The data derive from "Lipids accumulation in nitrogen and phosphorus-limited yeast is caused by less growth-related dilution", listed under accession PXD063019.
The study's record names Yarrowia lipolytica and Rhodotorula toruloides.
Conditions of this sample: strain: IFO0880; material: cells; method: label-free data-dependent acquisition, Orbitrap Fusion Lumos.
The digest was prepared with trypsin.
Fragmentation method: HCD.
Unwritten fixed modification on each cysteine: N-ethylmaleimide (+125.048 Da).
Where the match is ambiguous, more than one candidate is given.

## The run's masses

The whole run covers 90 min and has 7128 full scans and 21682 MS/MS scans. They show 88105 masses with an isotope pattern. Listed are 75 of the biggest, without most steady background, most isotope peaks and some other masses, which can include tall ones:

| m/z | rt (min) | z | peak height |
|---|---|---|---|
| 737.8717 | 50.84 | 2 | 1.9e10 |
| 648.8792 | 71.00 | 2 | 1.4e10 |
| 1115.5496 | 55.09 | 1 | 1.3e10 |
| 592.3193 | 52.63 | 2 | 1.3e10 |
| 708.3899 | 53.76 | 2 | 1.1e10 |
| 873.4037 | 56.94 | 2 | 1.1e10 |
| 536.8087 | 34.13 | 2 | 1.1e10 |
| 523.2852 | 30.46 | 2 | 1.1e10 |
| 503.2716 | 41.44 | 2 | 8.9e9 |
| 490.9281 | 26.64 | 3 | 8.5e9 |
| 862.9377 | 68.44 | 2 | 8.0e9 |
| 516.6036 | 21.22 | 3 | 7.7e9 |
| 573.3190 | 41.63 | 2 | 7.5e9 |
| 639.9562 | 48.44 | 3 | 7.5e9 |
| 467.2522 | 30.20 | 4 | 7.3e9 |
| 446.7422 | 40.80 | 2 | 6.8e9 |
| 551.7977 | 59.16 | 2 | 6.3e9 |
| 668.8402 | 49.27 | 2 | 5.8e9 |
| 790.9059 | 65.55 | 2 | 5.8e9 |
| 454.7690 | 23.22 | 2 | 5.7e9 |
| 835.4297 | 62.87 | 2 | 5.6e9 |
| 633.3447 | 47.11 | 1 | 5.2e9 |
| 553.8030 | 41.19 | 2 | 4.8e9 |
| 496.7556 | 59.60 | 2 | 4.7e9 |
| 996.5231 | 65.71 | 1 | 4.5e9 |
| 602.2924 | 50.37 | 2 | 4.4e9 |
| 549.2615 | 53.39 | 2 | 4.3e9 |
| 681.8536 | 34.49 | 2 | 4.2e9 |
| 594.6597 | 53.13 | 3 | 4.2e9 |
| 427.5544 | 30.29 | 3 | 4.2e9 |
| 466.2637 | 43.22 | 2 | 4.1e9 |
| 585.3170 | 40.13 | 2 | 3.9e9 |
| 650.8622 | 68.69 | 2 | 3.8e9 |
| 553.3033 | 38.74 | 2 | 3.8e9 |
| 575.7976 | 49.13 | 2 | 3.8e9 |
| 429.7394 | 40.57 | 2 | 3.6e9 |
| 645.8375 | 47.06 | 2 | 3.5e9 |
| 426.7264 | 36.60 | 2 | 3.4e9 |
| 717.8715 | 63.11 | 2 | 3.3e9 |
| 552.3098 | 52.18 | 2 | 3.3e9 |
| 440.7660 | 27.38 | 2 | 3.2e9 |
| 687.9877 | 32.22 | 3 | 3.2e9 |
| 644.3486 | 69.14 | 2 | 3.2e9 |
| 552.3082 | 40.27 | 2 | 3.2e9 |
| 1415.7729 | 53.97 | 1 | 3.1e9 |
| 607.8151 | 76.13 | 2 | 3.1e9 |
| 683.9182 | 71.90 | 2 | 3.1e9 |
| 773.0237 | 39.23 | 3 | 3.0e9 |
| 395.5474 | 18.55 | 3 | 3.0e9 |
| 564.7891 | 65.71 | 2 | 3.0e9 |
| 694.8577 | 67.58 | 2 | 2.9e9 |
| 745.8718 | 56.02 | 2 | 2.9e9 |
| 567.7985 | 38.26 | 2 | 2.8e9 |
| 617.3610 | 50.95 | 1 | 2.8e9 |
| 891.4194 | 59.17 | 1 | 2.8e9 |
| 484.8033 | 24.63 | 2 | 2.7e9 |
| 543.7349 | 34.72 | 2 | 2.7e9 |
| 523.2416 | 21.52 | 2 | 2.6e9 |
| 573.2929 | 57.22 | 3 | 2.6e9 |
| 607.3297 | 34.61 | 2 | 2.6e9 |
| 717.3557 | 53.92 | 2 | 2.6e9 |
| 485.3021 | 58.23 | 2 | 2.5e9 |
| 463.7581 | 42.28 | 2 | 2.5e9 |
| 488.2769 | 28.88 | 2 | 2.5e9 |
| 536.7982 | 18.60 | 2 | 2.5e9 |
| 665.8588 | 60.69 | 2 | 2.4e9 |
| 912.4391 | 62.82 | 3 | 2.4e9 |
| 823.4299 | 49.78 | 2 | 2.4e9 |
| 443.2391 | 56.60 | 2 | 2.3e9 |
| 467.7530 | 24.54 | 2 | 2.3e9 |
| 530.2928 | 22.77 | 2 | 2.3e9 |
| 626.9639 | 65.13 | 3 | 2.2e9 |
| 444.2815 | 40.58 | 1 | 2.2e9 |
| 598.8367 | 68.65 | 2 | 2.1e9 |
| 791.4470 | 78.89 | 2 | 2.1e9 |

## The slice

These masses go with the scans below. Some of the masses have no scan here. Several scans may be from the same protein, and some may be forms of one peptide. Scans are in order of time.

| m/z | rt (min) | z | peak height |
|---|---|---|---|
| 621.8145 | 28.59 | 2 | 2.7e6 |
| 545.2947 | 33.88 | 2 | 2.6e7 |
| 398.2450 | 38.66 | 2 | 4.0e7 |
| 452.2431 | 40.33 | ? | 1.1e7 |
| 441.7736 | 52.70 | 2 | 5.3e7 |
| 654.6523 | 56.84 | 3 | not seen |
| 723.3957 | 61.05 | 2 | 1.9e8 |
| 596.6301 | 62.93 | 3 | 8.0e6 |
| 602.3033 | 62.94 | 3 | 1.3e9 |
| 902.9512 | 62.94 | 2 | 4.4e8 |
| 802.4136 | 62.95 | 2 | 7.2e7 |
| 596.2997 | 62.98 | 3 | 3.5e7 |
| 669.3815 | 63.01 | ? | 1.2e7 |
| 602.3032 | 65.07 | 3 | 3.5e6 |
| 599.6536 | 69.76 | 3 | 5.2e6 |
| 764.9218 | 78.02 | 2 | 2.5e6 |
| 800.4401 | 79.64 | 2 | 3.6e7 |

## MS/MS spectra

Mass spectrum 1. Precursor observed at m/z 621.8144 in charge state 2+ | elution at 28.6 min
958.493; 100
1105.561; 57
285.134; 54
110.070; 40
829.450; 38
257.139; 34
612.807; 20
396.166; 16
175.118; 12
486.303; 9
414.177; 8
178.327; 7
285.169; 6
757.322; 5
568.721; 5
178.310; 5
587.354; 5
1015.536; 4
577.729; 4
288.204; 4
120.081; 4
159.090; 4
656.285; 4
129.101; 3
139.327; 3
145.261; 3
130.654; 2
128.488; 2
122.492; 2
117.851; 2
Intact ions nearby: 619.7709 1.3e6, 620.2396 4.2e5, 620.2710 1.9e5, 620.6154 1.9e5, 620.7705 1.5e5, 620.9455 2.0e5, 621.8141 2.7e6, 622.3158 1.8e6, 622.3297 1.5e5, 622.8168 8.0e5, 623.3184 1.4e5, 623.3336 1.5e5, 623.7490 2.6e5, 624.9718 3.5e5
Likeliest peptide: HFEGGQTPLTR
ID confidence: 0.99
Peak identities:
110.070: imm(H)
120.081: imm(F)
175.118: y(1)
257.139: a(2)
285.134: b(2)
285.169: y(5)-H2O++
396.166: b(3)-H2O
414.177: b(3)
486.303: y(4)
587.354: y(5)
612.807: prec-H2O++
656.285: b(6)
757.322: b(7)
829.450: y(8)
958.493: y(9)
1105.561: y(10)

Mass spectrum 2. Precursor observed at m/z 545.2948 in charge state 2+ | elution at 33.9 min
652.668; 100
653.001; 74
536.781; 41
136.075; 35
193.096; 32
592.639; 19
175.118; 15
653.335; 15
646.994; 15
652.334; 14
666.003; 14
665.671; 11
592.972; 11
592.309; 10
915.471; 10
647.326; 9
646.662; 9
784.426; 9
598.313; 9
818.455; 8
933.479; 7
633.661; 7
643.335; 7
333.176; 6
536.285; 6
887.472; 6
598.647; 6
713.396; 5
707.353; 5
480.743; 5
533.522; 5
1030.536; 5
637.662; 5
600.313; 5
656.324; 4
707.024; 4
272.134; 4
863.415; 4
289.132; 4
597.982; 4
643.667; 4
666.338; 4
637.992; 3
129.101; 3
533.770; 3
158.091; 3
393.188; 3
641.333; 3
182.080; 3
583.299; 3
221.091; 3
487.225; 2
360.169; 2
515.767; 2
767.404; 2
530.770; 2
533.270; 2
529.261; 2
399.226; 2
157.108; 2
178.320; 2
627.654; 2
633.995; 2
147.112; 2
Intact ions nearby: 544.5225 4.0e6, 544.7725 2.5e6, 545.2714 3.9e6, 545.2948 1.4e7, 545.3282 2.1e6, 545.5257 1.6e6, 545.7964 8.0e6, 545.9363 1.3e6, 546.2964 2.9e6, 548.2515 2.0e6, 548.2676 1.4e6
Likeliest peptide: RDSQILAMR
ID confidence: 0.99
Peak identities:
157.108: y(1)-H2O
158.091: y(1)-NH3
175.118: y(1)
272.134: b(2)
289.132: y(2)-NH3
360.169: y(3)-NH3
487.225: b(4)
536.285: prec-H2O++
536.781: prec-NH3++
600.313: b(5)
713.396: b(6)
767.404: b(7)-NH3
784.426: b(7)
818.455: y(7)
887.472: a(8)
915.471: b(8)
933.479: y(8)

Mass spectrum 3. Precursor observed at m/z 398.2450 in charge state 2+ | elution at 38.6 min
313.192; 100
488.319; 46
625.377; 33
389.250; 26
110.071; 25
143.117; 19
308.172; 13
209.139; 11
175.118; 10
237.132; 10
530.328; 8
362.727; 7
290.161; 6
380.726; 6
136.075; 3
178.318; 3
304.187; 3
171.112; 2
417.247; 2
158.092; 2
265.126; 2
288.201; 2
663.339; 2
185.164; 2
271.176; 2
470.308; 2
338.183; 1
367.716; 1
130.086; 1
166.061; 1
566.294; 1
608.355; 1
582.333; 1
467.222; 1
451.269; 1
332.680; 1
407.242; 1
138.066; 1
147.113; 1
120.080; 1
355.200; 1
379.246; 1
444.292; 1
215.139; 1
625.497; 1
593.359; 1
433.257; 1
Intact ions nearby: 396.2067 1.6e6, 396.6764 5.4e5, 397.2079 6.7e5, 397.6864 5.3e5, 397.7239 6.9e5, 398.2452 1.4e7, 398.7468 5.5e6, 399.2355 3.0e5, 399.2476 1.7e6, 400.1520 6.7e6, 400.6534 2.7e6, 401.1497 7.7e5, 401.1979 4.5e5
Likeliest peptide: none found

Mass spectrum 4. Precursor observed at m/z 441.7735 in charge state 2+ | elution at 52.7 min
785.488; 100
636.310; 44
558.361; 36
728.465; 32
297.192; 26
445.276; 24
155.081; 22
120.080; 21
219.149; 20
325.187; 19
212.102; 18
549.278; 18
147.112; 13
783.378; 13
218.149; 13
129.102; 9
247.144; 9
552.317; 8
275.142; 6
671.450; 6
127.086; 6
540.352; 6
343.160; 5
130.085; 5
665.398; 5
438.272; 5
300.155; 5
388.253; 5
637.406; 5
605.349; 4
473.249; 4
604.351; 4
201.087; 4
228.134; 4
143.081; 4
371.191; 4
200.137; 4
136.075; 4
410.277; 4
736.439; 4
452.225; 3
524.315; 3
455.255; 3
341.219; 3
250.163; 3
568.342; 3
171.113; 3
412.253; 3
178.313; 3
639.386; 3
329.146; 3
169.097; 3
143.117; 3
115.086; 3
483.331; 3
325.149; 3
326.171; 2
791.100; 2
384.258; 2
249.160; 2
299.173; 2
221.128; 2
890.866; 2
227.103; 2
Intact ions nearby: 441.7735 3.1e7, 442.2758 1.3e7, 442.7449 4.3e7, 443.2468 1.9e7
Likeliest peptide: PGGILGGLAK
ID confidence: 0.99
Peak identities:
127.086: a(2)
129.102: y(1)-H2O
130.085: y(1)-NH3
143.117: int GI-CO
147.112: y(1)
155.081: b(2)
171.113: int GI
212.102: b(3)
218.149: y(2)
228.134: int GGI
297.192: a(4)
299.173: int GGLA
325.187: b(4)
341.219: int GGIL
388.253: y(4)
410.277: a(5)
438.272: b(5)
445.276: y(5)
524.315: a(7)
552.317: b(7)
558.361: y(6)
637.406: a(8)
665.398: b(8)
671.450: y(7)
728.465: y(8)
736.439: b(9)
785.488: y(9)

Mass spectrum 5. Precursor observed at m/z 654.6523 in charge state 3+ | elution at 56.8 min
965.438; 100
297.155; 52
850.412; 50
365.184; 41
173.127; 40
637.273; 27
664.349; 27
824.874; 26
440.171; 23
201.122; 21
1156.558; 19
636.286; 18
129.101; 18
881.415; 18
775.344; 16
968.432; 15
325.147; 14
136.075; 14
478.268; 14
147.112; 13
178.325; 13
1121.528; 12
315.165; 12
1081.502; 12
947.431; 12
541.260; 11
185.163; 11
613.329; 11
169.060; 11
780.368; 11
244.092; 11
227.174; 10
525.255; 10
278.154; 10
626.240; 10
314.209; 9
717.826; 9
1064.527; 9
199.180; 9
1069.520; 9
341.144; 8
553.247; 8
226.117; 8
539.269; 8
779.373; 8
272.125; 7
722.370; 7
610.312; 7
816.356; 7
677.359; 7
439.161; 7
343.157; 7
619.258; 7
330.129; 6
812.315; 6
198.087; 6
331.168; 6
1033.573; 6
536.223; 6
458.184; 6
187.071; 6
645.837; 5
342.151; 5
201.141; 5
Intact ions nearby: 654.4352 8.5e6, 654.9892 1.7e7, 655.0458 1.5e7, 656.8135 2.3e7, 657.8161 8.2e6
Likeliest peptide: SLIVDDYSDNNLDTLHK
ID confidence: 0.99
Peak identities:
129.101: y(1)-H2O
136.075: imm(Y)
147.112: y(1)
173.127: a(2)
201.122: b(2)
314.209: b(3)
330.129: int VDD
343.157: int NLD
613.329: y(5)
717.826: y(12)++
775.344: y(13)++
816.356: y(14)-NH3++
824.874: y(14)++
881.415: y(15)++
1069.520: y(9)
1156.558: y(10)

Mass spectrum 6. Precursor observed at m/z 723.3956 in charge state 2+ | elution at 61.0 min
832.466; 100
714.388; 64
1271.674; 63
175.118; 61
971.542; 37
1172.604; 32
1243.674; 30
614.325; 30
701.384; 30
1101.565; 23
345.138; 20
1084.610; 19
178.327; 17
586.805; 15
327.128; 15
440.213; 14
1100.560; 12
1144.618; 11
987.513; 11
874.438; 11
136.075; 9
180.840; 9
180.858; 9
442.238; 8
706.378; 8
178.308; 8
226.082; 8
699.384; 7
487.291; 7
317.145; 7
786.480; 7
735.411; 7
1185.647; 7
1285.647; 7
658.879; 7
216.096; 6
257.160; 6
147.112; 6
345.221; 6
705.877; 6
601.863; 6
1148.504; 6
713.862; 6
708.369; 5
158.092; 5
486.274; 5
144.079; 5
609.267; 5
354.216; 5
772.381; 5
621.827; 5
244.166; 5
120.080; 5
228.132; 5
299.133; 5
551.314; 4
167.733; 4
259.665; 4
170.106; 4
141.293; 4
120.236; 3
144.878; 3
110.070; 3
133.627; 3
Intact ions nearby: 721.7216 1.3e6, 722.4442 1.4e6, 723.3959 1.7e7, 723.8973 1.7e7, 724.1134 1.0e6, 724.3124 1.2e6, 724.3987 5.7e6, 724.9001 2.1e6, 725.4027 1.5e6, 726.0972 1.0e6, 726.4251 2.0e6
Likeliest peptide: [Acetyl]-SNTLRPYLNAVR
ID confidence: 0.99
Peak identities:
136.075: imm(Y)
158.092: y(1)-NH3
175.118: y(1)
216.096: a(2)
226.082: b(2)-H2O
228.132: int LN
257.160: y(2)-NH3
317.145: a(3)
327.128: b(3)-H2O
345.138: b(3)
345.221: y(3)
440.213: b(4)-H2O
442.238: y(4)-NH3
486.274: y(8)-NH3++
586.805: b(10)++
614.325: b(5)
658.879: y(11)++
714.388: prec-H2O++
735.411: y(6)
832.466: y(7)
874.438: b(7)
971.542: y(8)-NH3
987.513: b(8)
1084.610: y(9)-NH3
1101.565: b(9)
1172.604: b(10)
1243.674: a(11)
1271.674: b(11)

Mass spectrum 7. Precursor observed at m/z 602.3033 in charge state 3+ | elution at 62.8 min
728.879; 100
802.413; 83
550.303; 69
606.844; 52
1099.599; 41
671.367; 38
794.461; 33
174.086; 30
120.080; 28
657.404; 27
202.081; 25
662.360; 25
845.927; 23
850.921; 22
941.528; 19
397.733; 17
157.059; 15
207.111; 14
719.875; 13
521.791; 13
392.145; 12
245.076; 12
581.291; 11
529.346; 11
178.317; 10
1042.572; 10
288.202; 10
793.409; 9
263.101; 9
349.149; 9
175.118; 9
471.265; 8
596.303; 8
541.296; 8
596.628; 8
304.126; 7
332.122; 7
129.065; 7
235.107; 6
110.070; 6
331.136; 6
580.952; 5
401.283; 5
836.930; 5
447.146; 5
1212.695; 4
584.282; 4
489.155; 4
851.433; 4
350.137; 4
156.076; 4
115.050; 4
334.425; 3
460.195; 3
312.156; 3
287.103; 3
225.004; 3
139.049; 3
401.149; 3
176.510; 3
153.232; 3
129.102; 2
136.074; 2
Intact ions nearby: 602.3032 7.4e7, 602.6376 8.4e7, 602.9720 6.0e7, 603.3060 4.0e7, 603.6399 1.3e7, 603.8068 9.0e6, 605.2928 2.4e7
Likeliest peptide: NSFDEIGTFHQQILR
ID confidence: 0.99
Peak identities:
110.070: imm(H)
120.080: imm(F)
174.086: a(2)
175.118: y(1)
202.081: b(2)
207.111: int SF-CO
235.107: int SF
245.076: int DE
263.101: int FD
288.202: y(2)
331.136: b(3)-H2O
332.122: b(3)-NH3
349.149: b(3)
392.145: int FDE
397.733: y(6)++
401.283: y(3)
447.146: b(4)-NH3
471.265: y(7)++
521.791: y(8)++
529.346: y(4)
541.296: y(9)-H2O++
550.303: y(9)++
596.303: prec-H2O+++
596.628: prec-NH3+++
606.844: y(10)++
657.404: y(5)
662.360: y(11)-H2O++
671.367: y(11)++
719.875: y(12)-H2O++
728.879: y(12)++
793.409: y(13)-H2O++
794.461: y(6)
802.413: y(13)++
836.930: y(14)-H2O++
845.927: y(14)++
941.528: y(7)
1042.572: y(8)
1099.599: y(9)
1212.695: y(10)

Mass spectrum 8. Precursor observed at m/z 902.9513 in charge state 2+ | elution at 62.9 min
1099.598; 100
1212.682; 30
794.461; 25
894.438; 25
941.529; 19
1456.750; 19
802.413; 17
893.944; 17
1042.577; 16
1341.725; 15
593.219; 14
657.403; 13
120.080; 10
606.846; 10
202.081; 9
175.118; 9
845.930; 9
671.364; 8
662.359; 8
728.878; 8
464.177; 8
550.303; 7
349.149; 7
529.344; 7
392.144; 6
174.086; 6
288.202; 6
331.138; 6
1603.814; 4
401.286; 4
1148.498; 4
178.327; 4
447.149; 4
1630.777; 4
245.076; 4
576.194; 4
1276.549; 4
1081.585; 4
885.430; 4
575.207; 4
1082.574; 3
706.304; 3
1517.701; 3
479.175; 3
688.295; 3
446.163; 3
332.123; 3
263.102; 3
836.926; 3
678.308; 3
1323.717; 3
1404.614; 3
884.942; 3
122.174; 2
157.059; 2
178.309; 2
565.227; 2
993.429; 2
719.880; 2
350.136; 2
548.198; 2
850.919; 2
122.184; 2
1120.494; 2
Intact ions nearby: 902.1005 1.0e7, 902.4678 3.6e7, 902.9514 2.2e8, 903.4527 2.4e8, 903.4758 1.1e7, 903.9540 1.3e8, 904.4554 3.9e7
The same neutral mass as scan 7, in a different charge state and at about the same time. The peaks in common include that scan's y(9), y(9)++, y(10), y(10)++, y(11)++, y(12)++, y(13)++ and y(14)++.
Likeliest peptide: NSFDEIGTFHQQILR
ID confidence: 0.99
Peak identities:
120.080: imm(F)
174.086: a(2)
175.118: y(1)
202.081: b(2)
245.076: int DE
263.102: int FD
288.202: y(2)
331.138: b(3)-H2O
332.123: b(3)-NH3
349.149: b(3)
350.136: int SFD
392.144: int FDE
401.286: y(3)
446.163: b(4)-H2O
447.149: b(4)-NH3
464.177: b(4)
479.175: int SFDE
529.344: y(4)
550.303: y(9)++
565.227: a(5)
575.207: b(5)-H2O
576.194: b(5)-NH3
593.219: b(5)
606.846: y(10)++
657.403: y(5)
662.359: y(11)-H2O++
671.364: y(11)++
678.308: a(6)
688.295: b(6)-H2O
706.304: b(6)
719.880: y(12)-H2O++
728.878: y(12)++
794.461: y(6)
802.413: y(13)++
836.926: y(14)-H2O++
845.930: y(14)++
893.944: prec-H2O++
894.438: prec-NH3++
941.529: y(7)
993.429: b(9)-H2O
1042.577: y(8)
1081.585: y(9)-H2O
1082.574: y(9)-NH3
1099.598: y(9)
1148.498: b(10)
1212.682: y(10)
1276.549: b(11)
1323.717: y(11)-H2O
1341.725: y(11)
1404.614: b(12)
1456.750: y(12)
1517.701: b(13)
1603.814: y(13)
1630.777: b(14)

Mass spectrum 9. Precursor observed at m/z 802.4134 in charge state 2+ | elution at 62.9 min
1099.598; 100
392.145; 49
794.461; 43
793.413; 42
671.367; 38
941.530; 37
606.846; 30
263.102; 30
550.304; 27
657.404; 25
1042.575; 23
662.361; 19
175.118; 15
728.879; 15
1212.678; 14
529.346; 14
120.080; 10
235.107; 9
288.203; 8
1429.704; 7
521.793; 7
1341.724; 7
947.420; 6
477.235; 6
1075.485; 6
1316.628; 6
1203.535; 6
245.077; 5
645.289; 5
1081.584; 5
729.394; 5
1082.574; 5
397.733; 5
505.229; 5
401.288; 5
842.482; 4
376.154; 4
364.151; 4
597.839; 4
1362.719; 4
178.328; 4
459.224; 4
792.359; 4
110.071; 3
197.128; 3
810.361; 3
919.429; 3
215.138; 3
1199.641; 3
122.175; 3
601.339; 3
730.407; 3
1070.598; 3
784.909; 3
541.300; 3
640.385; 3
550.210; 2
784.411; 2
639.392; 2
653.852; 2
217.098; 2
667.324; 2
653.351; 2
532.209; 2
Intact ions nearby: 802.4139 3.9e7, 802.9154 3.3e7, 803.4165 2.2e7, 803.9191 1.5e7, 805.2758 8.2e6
Against scan 8, this peptide measures about 201.08 Da lighter. The two peak together, so the shorter may have broken off the longer in the ion source. Shared peaks include scan 8's y(8), y(9), y(9)++, y(10), y(10)++, y(11), y(11)++ and y(12)++. Moved by the same mass: that scan's b(4) to 263.102 (b(2) here), b(5) to 392.145 (b(3) here), b(6) to 505.229 (b(4) here), b(10) to 947.420 (b(8) here), b(11) to 1075.485 (b(9) here).
Likeliest peptide: FDEIGTFHQQILR
ID confidence: 0.99
Peak identities:
110.071: imm(H)
120.080: imm(F)
175.118: y(1)
235.107: a(2)
245.077: int DE
263.102: b(2)
288.203: y(2)
364.151: a(3)
392.145: b(3)
397.733: y(6)++
401.288: y(3)
477.235: a(4)
505.229: b(4)
521.793: y(8)++
529.346: y(4)
541.300: y(9)-H2O++
550.304: y(9)++
597.839: y(10)-H2O++
606.846: y(10)++
645.289: b(6)-H2O
657.404: y(5)
662.361: y(11)-H2O++
671.367: y(11)++
728.879: y(12)++
792.359: b(7)-H2O
793.413: prec-H2O++
794.461: y(6)
810.361: b(7)
919.429: a(8)
941.530: y(7)
947.420: b(8)
1042.575: y(8)
1075.485: b(9)
1081.584: y(9)-H2O
1082.574: y(9)-NH3
1099.598: y(9)
1203.535: b(10)
1212.678: y(10)
1316.628: b(11)
1341.724: y(11)
1429.704: b(12)

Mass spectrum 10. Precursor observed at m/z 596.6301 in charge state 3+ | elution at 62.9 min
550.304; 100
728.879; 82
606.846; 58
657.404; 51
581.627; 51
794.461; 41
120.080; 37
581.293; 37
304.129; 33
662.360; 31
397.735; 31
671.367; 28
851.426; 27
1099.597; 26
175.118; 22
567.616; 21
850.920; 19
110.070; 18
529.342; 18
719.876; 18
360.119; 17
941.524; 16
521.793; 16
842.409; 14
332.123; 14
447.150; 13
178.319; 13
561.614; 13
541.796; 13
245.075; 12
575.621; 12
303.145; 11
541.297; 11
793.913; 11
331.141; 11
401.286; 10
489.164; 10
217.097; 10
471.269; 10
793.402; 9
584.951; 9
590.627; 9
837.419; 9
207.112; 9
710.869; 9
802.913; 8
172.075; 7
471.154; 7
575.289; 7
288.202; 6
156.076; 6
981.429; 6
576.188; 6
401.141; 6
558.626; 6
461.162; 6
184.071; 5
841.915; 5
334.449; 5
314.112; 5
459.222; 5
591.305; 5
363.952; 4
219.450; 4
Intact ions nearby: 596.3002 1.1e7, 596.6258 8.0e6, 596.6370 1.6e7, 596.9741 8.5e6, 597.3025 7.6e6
Likeliest peptide: N[Ammonia-loss]SFDEIGTFHQQILR
ID confidence: 0.25
Peak identities:
110.070: imm(H)
120.080: imm(F)
175.118: y(1)
245.075: int DE
288.202: y(2)
304.129: a(3)
314.112: b(3)-H2O
332.123: b(3)
397.735: y(6)++
401.286: y(3)
447.150: b(4)
471.269: y(7)++
521.793: y(8)++
529.342: y(4)
541.297: y(9)-H2O++
541.796: y(9)-NH3++
550.304: y(9)++
576.188: b(5)
590.627: prec-H2O+++
606.846: y(10)++
657.404: y(5)
662.360: y(11)-H2O++
671.367: y(11)++
719.876: y(12)-H2O++
728.879: y(12)++
793.402: y(13)-H2O++
794.461: y(6)
837.419: y(14)-NH3++
941.524: y(7)
1099.597: y(9)

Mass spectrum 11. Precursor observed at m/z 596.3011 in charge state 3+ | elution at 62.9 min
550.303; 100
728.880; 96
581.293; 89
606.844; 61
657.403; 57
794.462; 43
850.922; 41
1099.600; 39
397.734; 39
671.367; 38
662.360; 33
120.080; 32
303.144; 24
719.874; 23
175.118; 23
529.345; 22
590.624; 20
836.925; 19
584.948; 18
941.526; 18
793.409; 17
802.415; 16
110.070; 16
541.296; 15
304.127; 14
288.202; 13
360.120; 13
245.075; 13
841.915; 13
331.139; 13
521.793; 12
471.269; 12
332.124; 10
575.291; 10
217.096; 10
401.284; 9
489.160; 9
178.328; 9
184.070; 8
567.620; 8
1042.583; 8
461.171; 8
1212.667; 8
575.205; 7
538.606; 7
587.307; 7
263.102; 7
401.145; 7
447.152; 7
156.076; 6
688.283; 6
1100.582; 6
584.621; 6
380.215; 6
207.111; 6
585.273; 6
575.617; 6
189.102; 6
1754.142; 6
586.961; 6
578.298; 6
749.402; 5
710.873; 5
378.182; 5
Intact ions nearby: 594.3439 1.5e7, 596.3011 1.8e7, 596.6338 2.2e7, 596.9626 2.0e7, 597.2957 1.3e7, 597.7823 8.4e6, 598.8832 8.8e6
Against scan 8, the neutral mass is about 18.01 Da lighter. Recurring here: scan 8's y(4), y(5), y(6), y(7), y(8), y(9), y(9)++ and y(10)++. Shifted by that mass, divided by the ion's charge: that scan's b(5) to 575.205, y(11)++ to 662.360, y(12)++ to 719.874, y(13)++ to 793.409, y(14)++ to 836.925.
Likeliest peptide: NSFDE[Dehydrated]IGTFHQQILR
ID confidence: 0.65
Also possible: NSFD[Dehydrated]EIGTFHQQILR [0.20]
The site of the modification is ambiguous.
Peak identities under the best match:
110.070: imm(H)
120.080: imm(F)
175.118: y(1)
184.070: b(2)-H2O
263.102: int FD
288.202: y(2)
331.139: b(3)-H2O
332.124: b(3)-NH3
397.734: y(6)++
401.284: y(3)
447.152: b(4)-NH3
471.269: y(7)++
521.793: y(8)++
529.345: y(4)
541.296: y(9)-H2O++
550.303: y(9)++
575.205: b(5)
590.624: prec-NH3+++
606.844: y(10)++
657.403: y(5)
662.360: y(11)++
710.873: y(12)-H2O++
719.874: y(12)++
793.409: y(13)++
794.462: y(6)
836.925: y(14)++
941.526: y(7)
1042.583: y(8)
1099.600: y(9)

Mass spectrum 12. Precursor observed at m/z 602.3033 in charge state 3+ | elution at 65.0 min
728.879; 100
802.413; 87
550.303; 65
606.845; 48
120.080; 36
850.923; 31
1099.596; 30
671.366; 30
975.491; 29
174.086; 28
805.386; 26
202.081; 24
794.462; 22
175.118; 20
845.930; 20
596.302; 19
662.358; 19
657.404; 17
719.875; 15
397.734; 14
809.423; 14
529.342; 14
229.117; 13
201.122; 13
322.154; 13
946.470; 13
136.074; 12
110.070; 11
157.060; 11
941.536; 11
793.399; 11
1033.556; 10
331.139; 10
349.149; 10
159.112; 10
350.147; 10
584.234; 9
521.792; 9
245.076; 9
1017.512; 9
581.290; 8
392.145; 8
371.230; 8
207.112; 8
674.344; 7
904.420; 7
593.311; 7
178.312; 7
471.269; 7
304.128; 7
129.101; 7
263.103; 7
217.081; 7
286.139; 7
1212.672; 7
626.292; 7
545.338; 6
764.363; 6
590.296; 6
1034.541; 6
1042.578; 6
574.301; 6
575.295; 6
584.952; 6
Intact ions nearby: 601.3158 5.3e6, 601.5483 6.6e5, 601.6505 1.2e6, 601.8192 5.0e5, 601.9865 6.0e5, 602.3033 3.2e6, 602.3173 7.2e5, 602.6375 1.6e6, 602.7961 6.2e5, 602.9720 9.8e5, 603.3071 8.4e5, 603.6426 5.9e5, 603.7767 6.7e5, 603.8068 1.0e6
The same precursor as scan 7, but 2 min later. Recurring here: scan 7's y(9), y(9)++, y(10), y(10)++, y(11)++, y(12)++, y(13)++ and y(14)++.
Likeliest peptide: NSFDEIGTFHQQILR
ID confidence: 0.99
Peak identities:
110.070: imm(H)
120.080: imm(F)
174.086: a(2)
175.118: y(1)
202.081: b(2)
217.081: int DE-CO
245.076: int DE
263.103: int FD
331.139: b(3)-H2O
349.149: b(3)
392.145: int FDE
397.734: y(6)++
471.269: y(7)++
521.792: y(8)++
529.342: y(4)
550.303: y(9)++
596.302: prec-H2O+++
606.845: y(10)++
657.404: y(5)
662.358: y(11)-H2O++
671.366: y(11)++
719.875: y(12)-H2O++
728.879: y(12)++
794.462: y(6)
802.413: y(13)++
845.930: y(14)++
941.536: y(7)
1042.578: y(8)
1099.596: y(9)
1212.672: y(10)

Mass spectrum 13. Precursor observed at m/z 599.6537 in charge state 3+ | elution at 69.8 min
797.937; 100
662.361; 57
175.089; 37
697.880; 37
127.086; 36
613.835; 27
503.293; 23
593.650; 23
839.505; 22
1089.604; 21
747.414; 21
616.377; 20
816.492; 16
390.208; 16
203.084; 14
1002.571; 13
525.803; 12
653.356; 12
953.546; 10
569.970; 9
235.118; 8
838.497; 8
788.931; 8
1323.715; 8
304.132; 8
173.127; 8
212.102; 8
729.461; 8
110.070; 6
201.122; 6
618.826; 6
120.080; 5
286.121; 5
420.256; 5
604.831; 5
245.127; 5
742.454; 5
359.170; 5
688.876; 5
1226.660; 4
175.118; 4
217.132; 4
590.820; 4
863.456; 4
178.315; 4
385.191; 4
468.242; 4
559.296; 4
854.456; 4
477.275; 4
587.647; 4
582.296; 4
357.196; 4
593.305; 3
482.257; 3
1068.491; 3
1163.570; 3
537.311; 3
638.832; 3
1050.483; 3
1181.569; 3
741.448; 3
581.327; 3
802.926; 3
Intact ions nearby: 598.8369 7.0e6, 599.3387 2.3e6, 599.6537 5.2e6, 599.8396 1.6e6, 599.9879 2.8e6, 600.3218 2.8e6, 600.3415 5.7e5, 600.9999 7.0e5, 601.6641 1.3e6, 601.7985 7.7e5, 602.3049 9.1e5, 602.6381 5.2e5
Likeliest peptide: AMTVAPHSWSILLSQR
ID confidence: 0.99
Peak identities:
110.070: imm(H)
173.127: int TV-CO
175.089: a(2)
175.118: y(1)
201.122: int TV
203.084: b(2)
235.118: int PH
286.121: b(3)-H2O
304.132: b(3)
385.191: b(4)-H2O
390.208: y(3)
503.293: y(4)
593.650: prec-H2O+++
604.831: y(10)-H2O++
613.835: y(10)++
616.377: y(5)
638.832: b(12)-H2O++
653.356: y(11)-H2O++
662.361: y(11)++
688.876: y(12)-H2O++
697.880: y(12)++
729.461: y(6)
747.414: y(13)++
788.931: y(14)-H2O++
797.937: y(14)++
816.492: y(7)
854.456: y(15)-H2O++
863.456: y(15)++
1002.571: y(8)
1050.483: b(10)-H2O
1068.491: b(10)
1089.604: y(9)
1163.570: b(11)-H2O
1181.569: b(11)
1226.660: y(10)
1323.715: y(11)

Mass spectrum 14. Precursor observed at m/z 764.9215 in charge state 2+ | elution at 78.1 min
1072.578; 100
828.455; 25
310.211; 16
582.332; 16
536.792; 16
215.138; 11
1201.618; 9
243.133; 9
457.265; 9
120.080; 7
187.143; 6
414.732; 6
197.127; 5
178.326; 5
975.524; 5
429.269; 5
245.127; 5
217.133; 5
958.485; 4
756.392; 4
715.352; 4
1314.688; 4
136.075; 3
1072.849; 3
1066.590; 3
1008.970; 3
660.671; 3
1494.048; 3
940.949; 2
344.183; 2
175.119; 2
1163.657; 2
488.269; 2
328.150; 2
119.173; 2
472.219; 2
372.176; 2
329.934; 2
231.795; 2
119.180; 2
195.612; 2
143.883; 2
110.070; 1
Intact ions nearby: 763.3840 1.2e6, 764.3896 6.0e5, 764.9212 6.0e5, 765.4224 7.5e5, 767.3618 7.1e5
Likeliest peptide: LTLEPFPSQLVER
ID confidence: 0.99
Peak identities:
120.080: imm(F)
175.119: y(1)
187.143: a(2)
197.127: b(2)-H2O
215.138: b(2)
217.133: int PF-CO
243.133: int LE
245.127: int PF
310.211: b(3)-H2O
344.183: int TLE
414.732: y(7)++
429.269: a(4)
457.265: b(4)
488.269: y(8)++
536.792: y(9)++
828.455: y(7)
975.524: y(8)
1072.578: y(9)
1201.618: y(10)

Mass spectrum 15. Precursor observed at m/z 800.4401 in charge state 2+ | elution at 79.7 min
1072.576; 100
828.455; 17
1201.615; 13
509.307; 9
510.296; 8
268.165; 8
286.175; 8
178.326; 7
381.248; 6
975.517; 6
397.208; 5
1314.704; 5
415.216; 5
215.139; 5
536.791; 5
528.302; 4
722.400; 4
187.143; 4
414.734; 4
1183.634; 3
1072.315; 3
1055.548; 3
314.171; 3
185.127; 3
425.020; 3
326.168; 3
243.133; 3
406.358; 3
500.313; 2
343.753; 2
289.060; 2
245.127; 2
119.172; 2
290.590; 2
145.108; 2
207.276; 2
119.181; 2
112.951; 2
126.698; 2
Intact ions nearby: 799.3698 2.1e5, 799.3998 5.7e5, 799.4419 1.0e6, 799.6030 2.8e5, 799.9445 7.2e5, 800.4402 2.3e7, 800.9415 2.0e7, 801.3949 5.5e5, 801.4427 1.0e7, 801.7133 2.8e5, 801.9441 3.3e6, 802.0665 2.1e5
Against scan 14, this peptide measures about 71.04 Da heavier. The peaks in common include that scan's y(7), y(7)++, y(8), y(9), y(9)++ and y(10). Shifted by that mass: scan 14's b(2) to 286.175 (b(3) here), b(4) to 528.302 (b(5) here).
Likeliest peptide: ALTLEPFPSQLVER
ID confidence: 0.90
Peak identities:
185.127: b(2)
187.143: int LT-CO
215.139: int LT
243.133: int LE
245.127: int PF
268.165: b(3)-H2O
286.175: b(3)
381.248: b(4)-H2O
414.734: y(7)++
528.302: b(5)
536.791: y(9)++
828.455: y(7)
975.517: y(8)
1055.548: y(9)-NH3
1072.576: y(9)
1201.615: y(10)
1314.704: y(11)

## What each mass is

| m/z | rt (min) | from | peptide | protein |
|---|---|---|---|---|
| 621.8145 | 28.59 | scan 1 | HFEGGQTPLTR | Ribosomal protein L18e/L15P (A0A2T0AIR1) |
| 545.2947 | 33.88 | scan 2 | RDSQILAMR | chitin synthase (A0A0K3C723) |
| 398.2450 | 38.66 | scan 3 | unlabelled | - |
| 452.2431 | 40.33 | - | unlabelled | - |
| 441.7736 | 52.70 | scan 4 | PGGILGGLAK | chitin synthase (A0A0K3C723) |
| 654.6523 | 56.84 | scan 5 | SLIVDDYSDNNLDTLHK | chitin synthase (A0A0K3C723) |
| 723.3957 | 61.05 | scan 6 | [Acetyl]-SNTLRPYLNAVR | Actin-related protein 2/3 complex subunit 4 (A0A0K3CB14) |
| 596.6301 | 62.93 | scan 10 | N[Ammonia-loss]SFDEIGTFHQQILR (only a guess) | Ras family-domain containing protein (A0A2T0A586), if the peptide is right |
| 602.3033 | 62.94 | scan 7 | NSFDEIGTFHQQILR | Ras family-domain containing protein (A0A2T0A586) |
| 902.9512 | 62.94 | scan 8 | NSFDEIGTFHQQILR | Ras family-domain containing protein (A0A2T0A586) |
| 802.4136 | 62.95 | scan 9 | FDEIGTFHQQILR | Ras family-domain containing protein (A0A2T0A586) |
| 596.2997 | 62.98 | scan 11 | NSFDE[Dehydrated]IGTFHQQILR (site uncertain) | Ras family-domain containing protein (A0A2T0A586) |
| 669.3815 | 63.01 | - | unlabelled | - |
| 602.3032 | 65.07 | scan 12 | NSFDEIGTFHQQILR | Ras family-domain containing protein (A0A2T0A586) |
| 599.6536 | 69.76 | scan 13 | AMTVAPHSWSILLSQR | chitin synthase (A0A0K3C723) |
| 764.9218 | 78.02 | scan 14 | LTLEPFPSQLVER | Actin-related protein 2/3 complex subunit 4 (A0A0K3CB14) |
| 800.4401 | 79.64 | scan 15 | ALTLEPFPSQLVER | Actin-related protein 2/3 complex subunit 4 (A0A0K3CB14) |

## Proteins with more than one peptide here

- Scans 2, 4, 5 and 13: 4 peptides of chitin synthase (FGENESH: predicted gene_1.126, A0A0K3C723). These scans cover residues 510-519, 1495-1503, 1633-1649 and 1682-1697 of its 2063 residues.
- Scans 6, 14 and 15: 3 peptides of Actin-related protein 2/3 complex subunit 4 (FGENESH: predicted gene_3.395, A0A0K3CB14). These scans cover residues 2-13 and 19-32 of its 174 residues.
- Scans 7, 8, 9, 11 and 12: 2 peptides of Ras family-domain containing protein (AAT19DRAFT_15883, A0A2T0A586). These scans cover residues 106-120 of its 220 residues. Scan 10 may belong here too.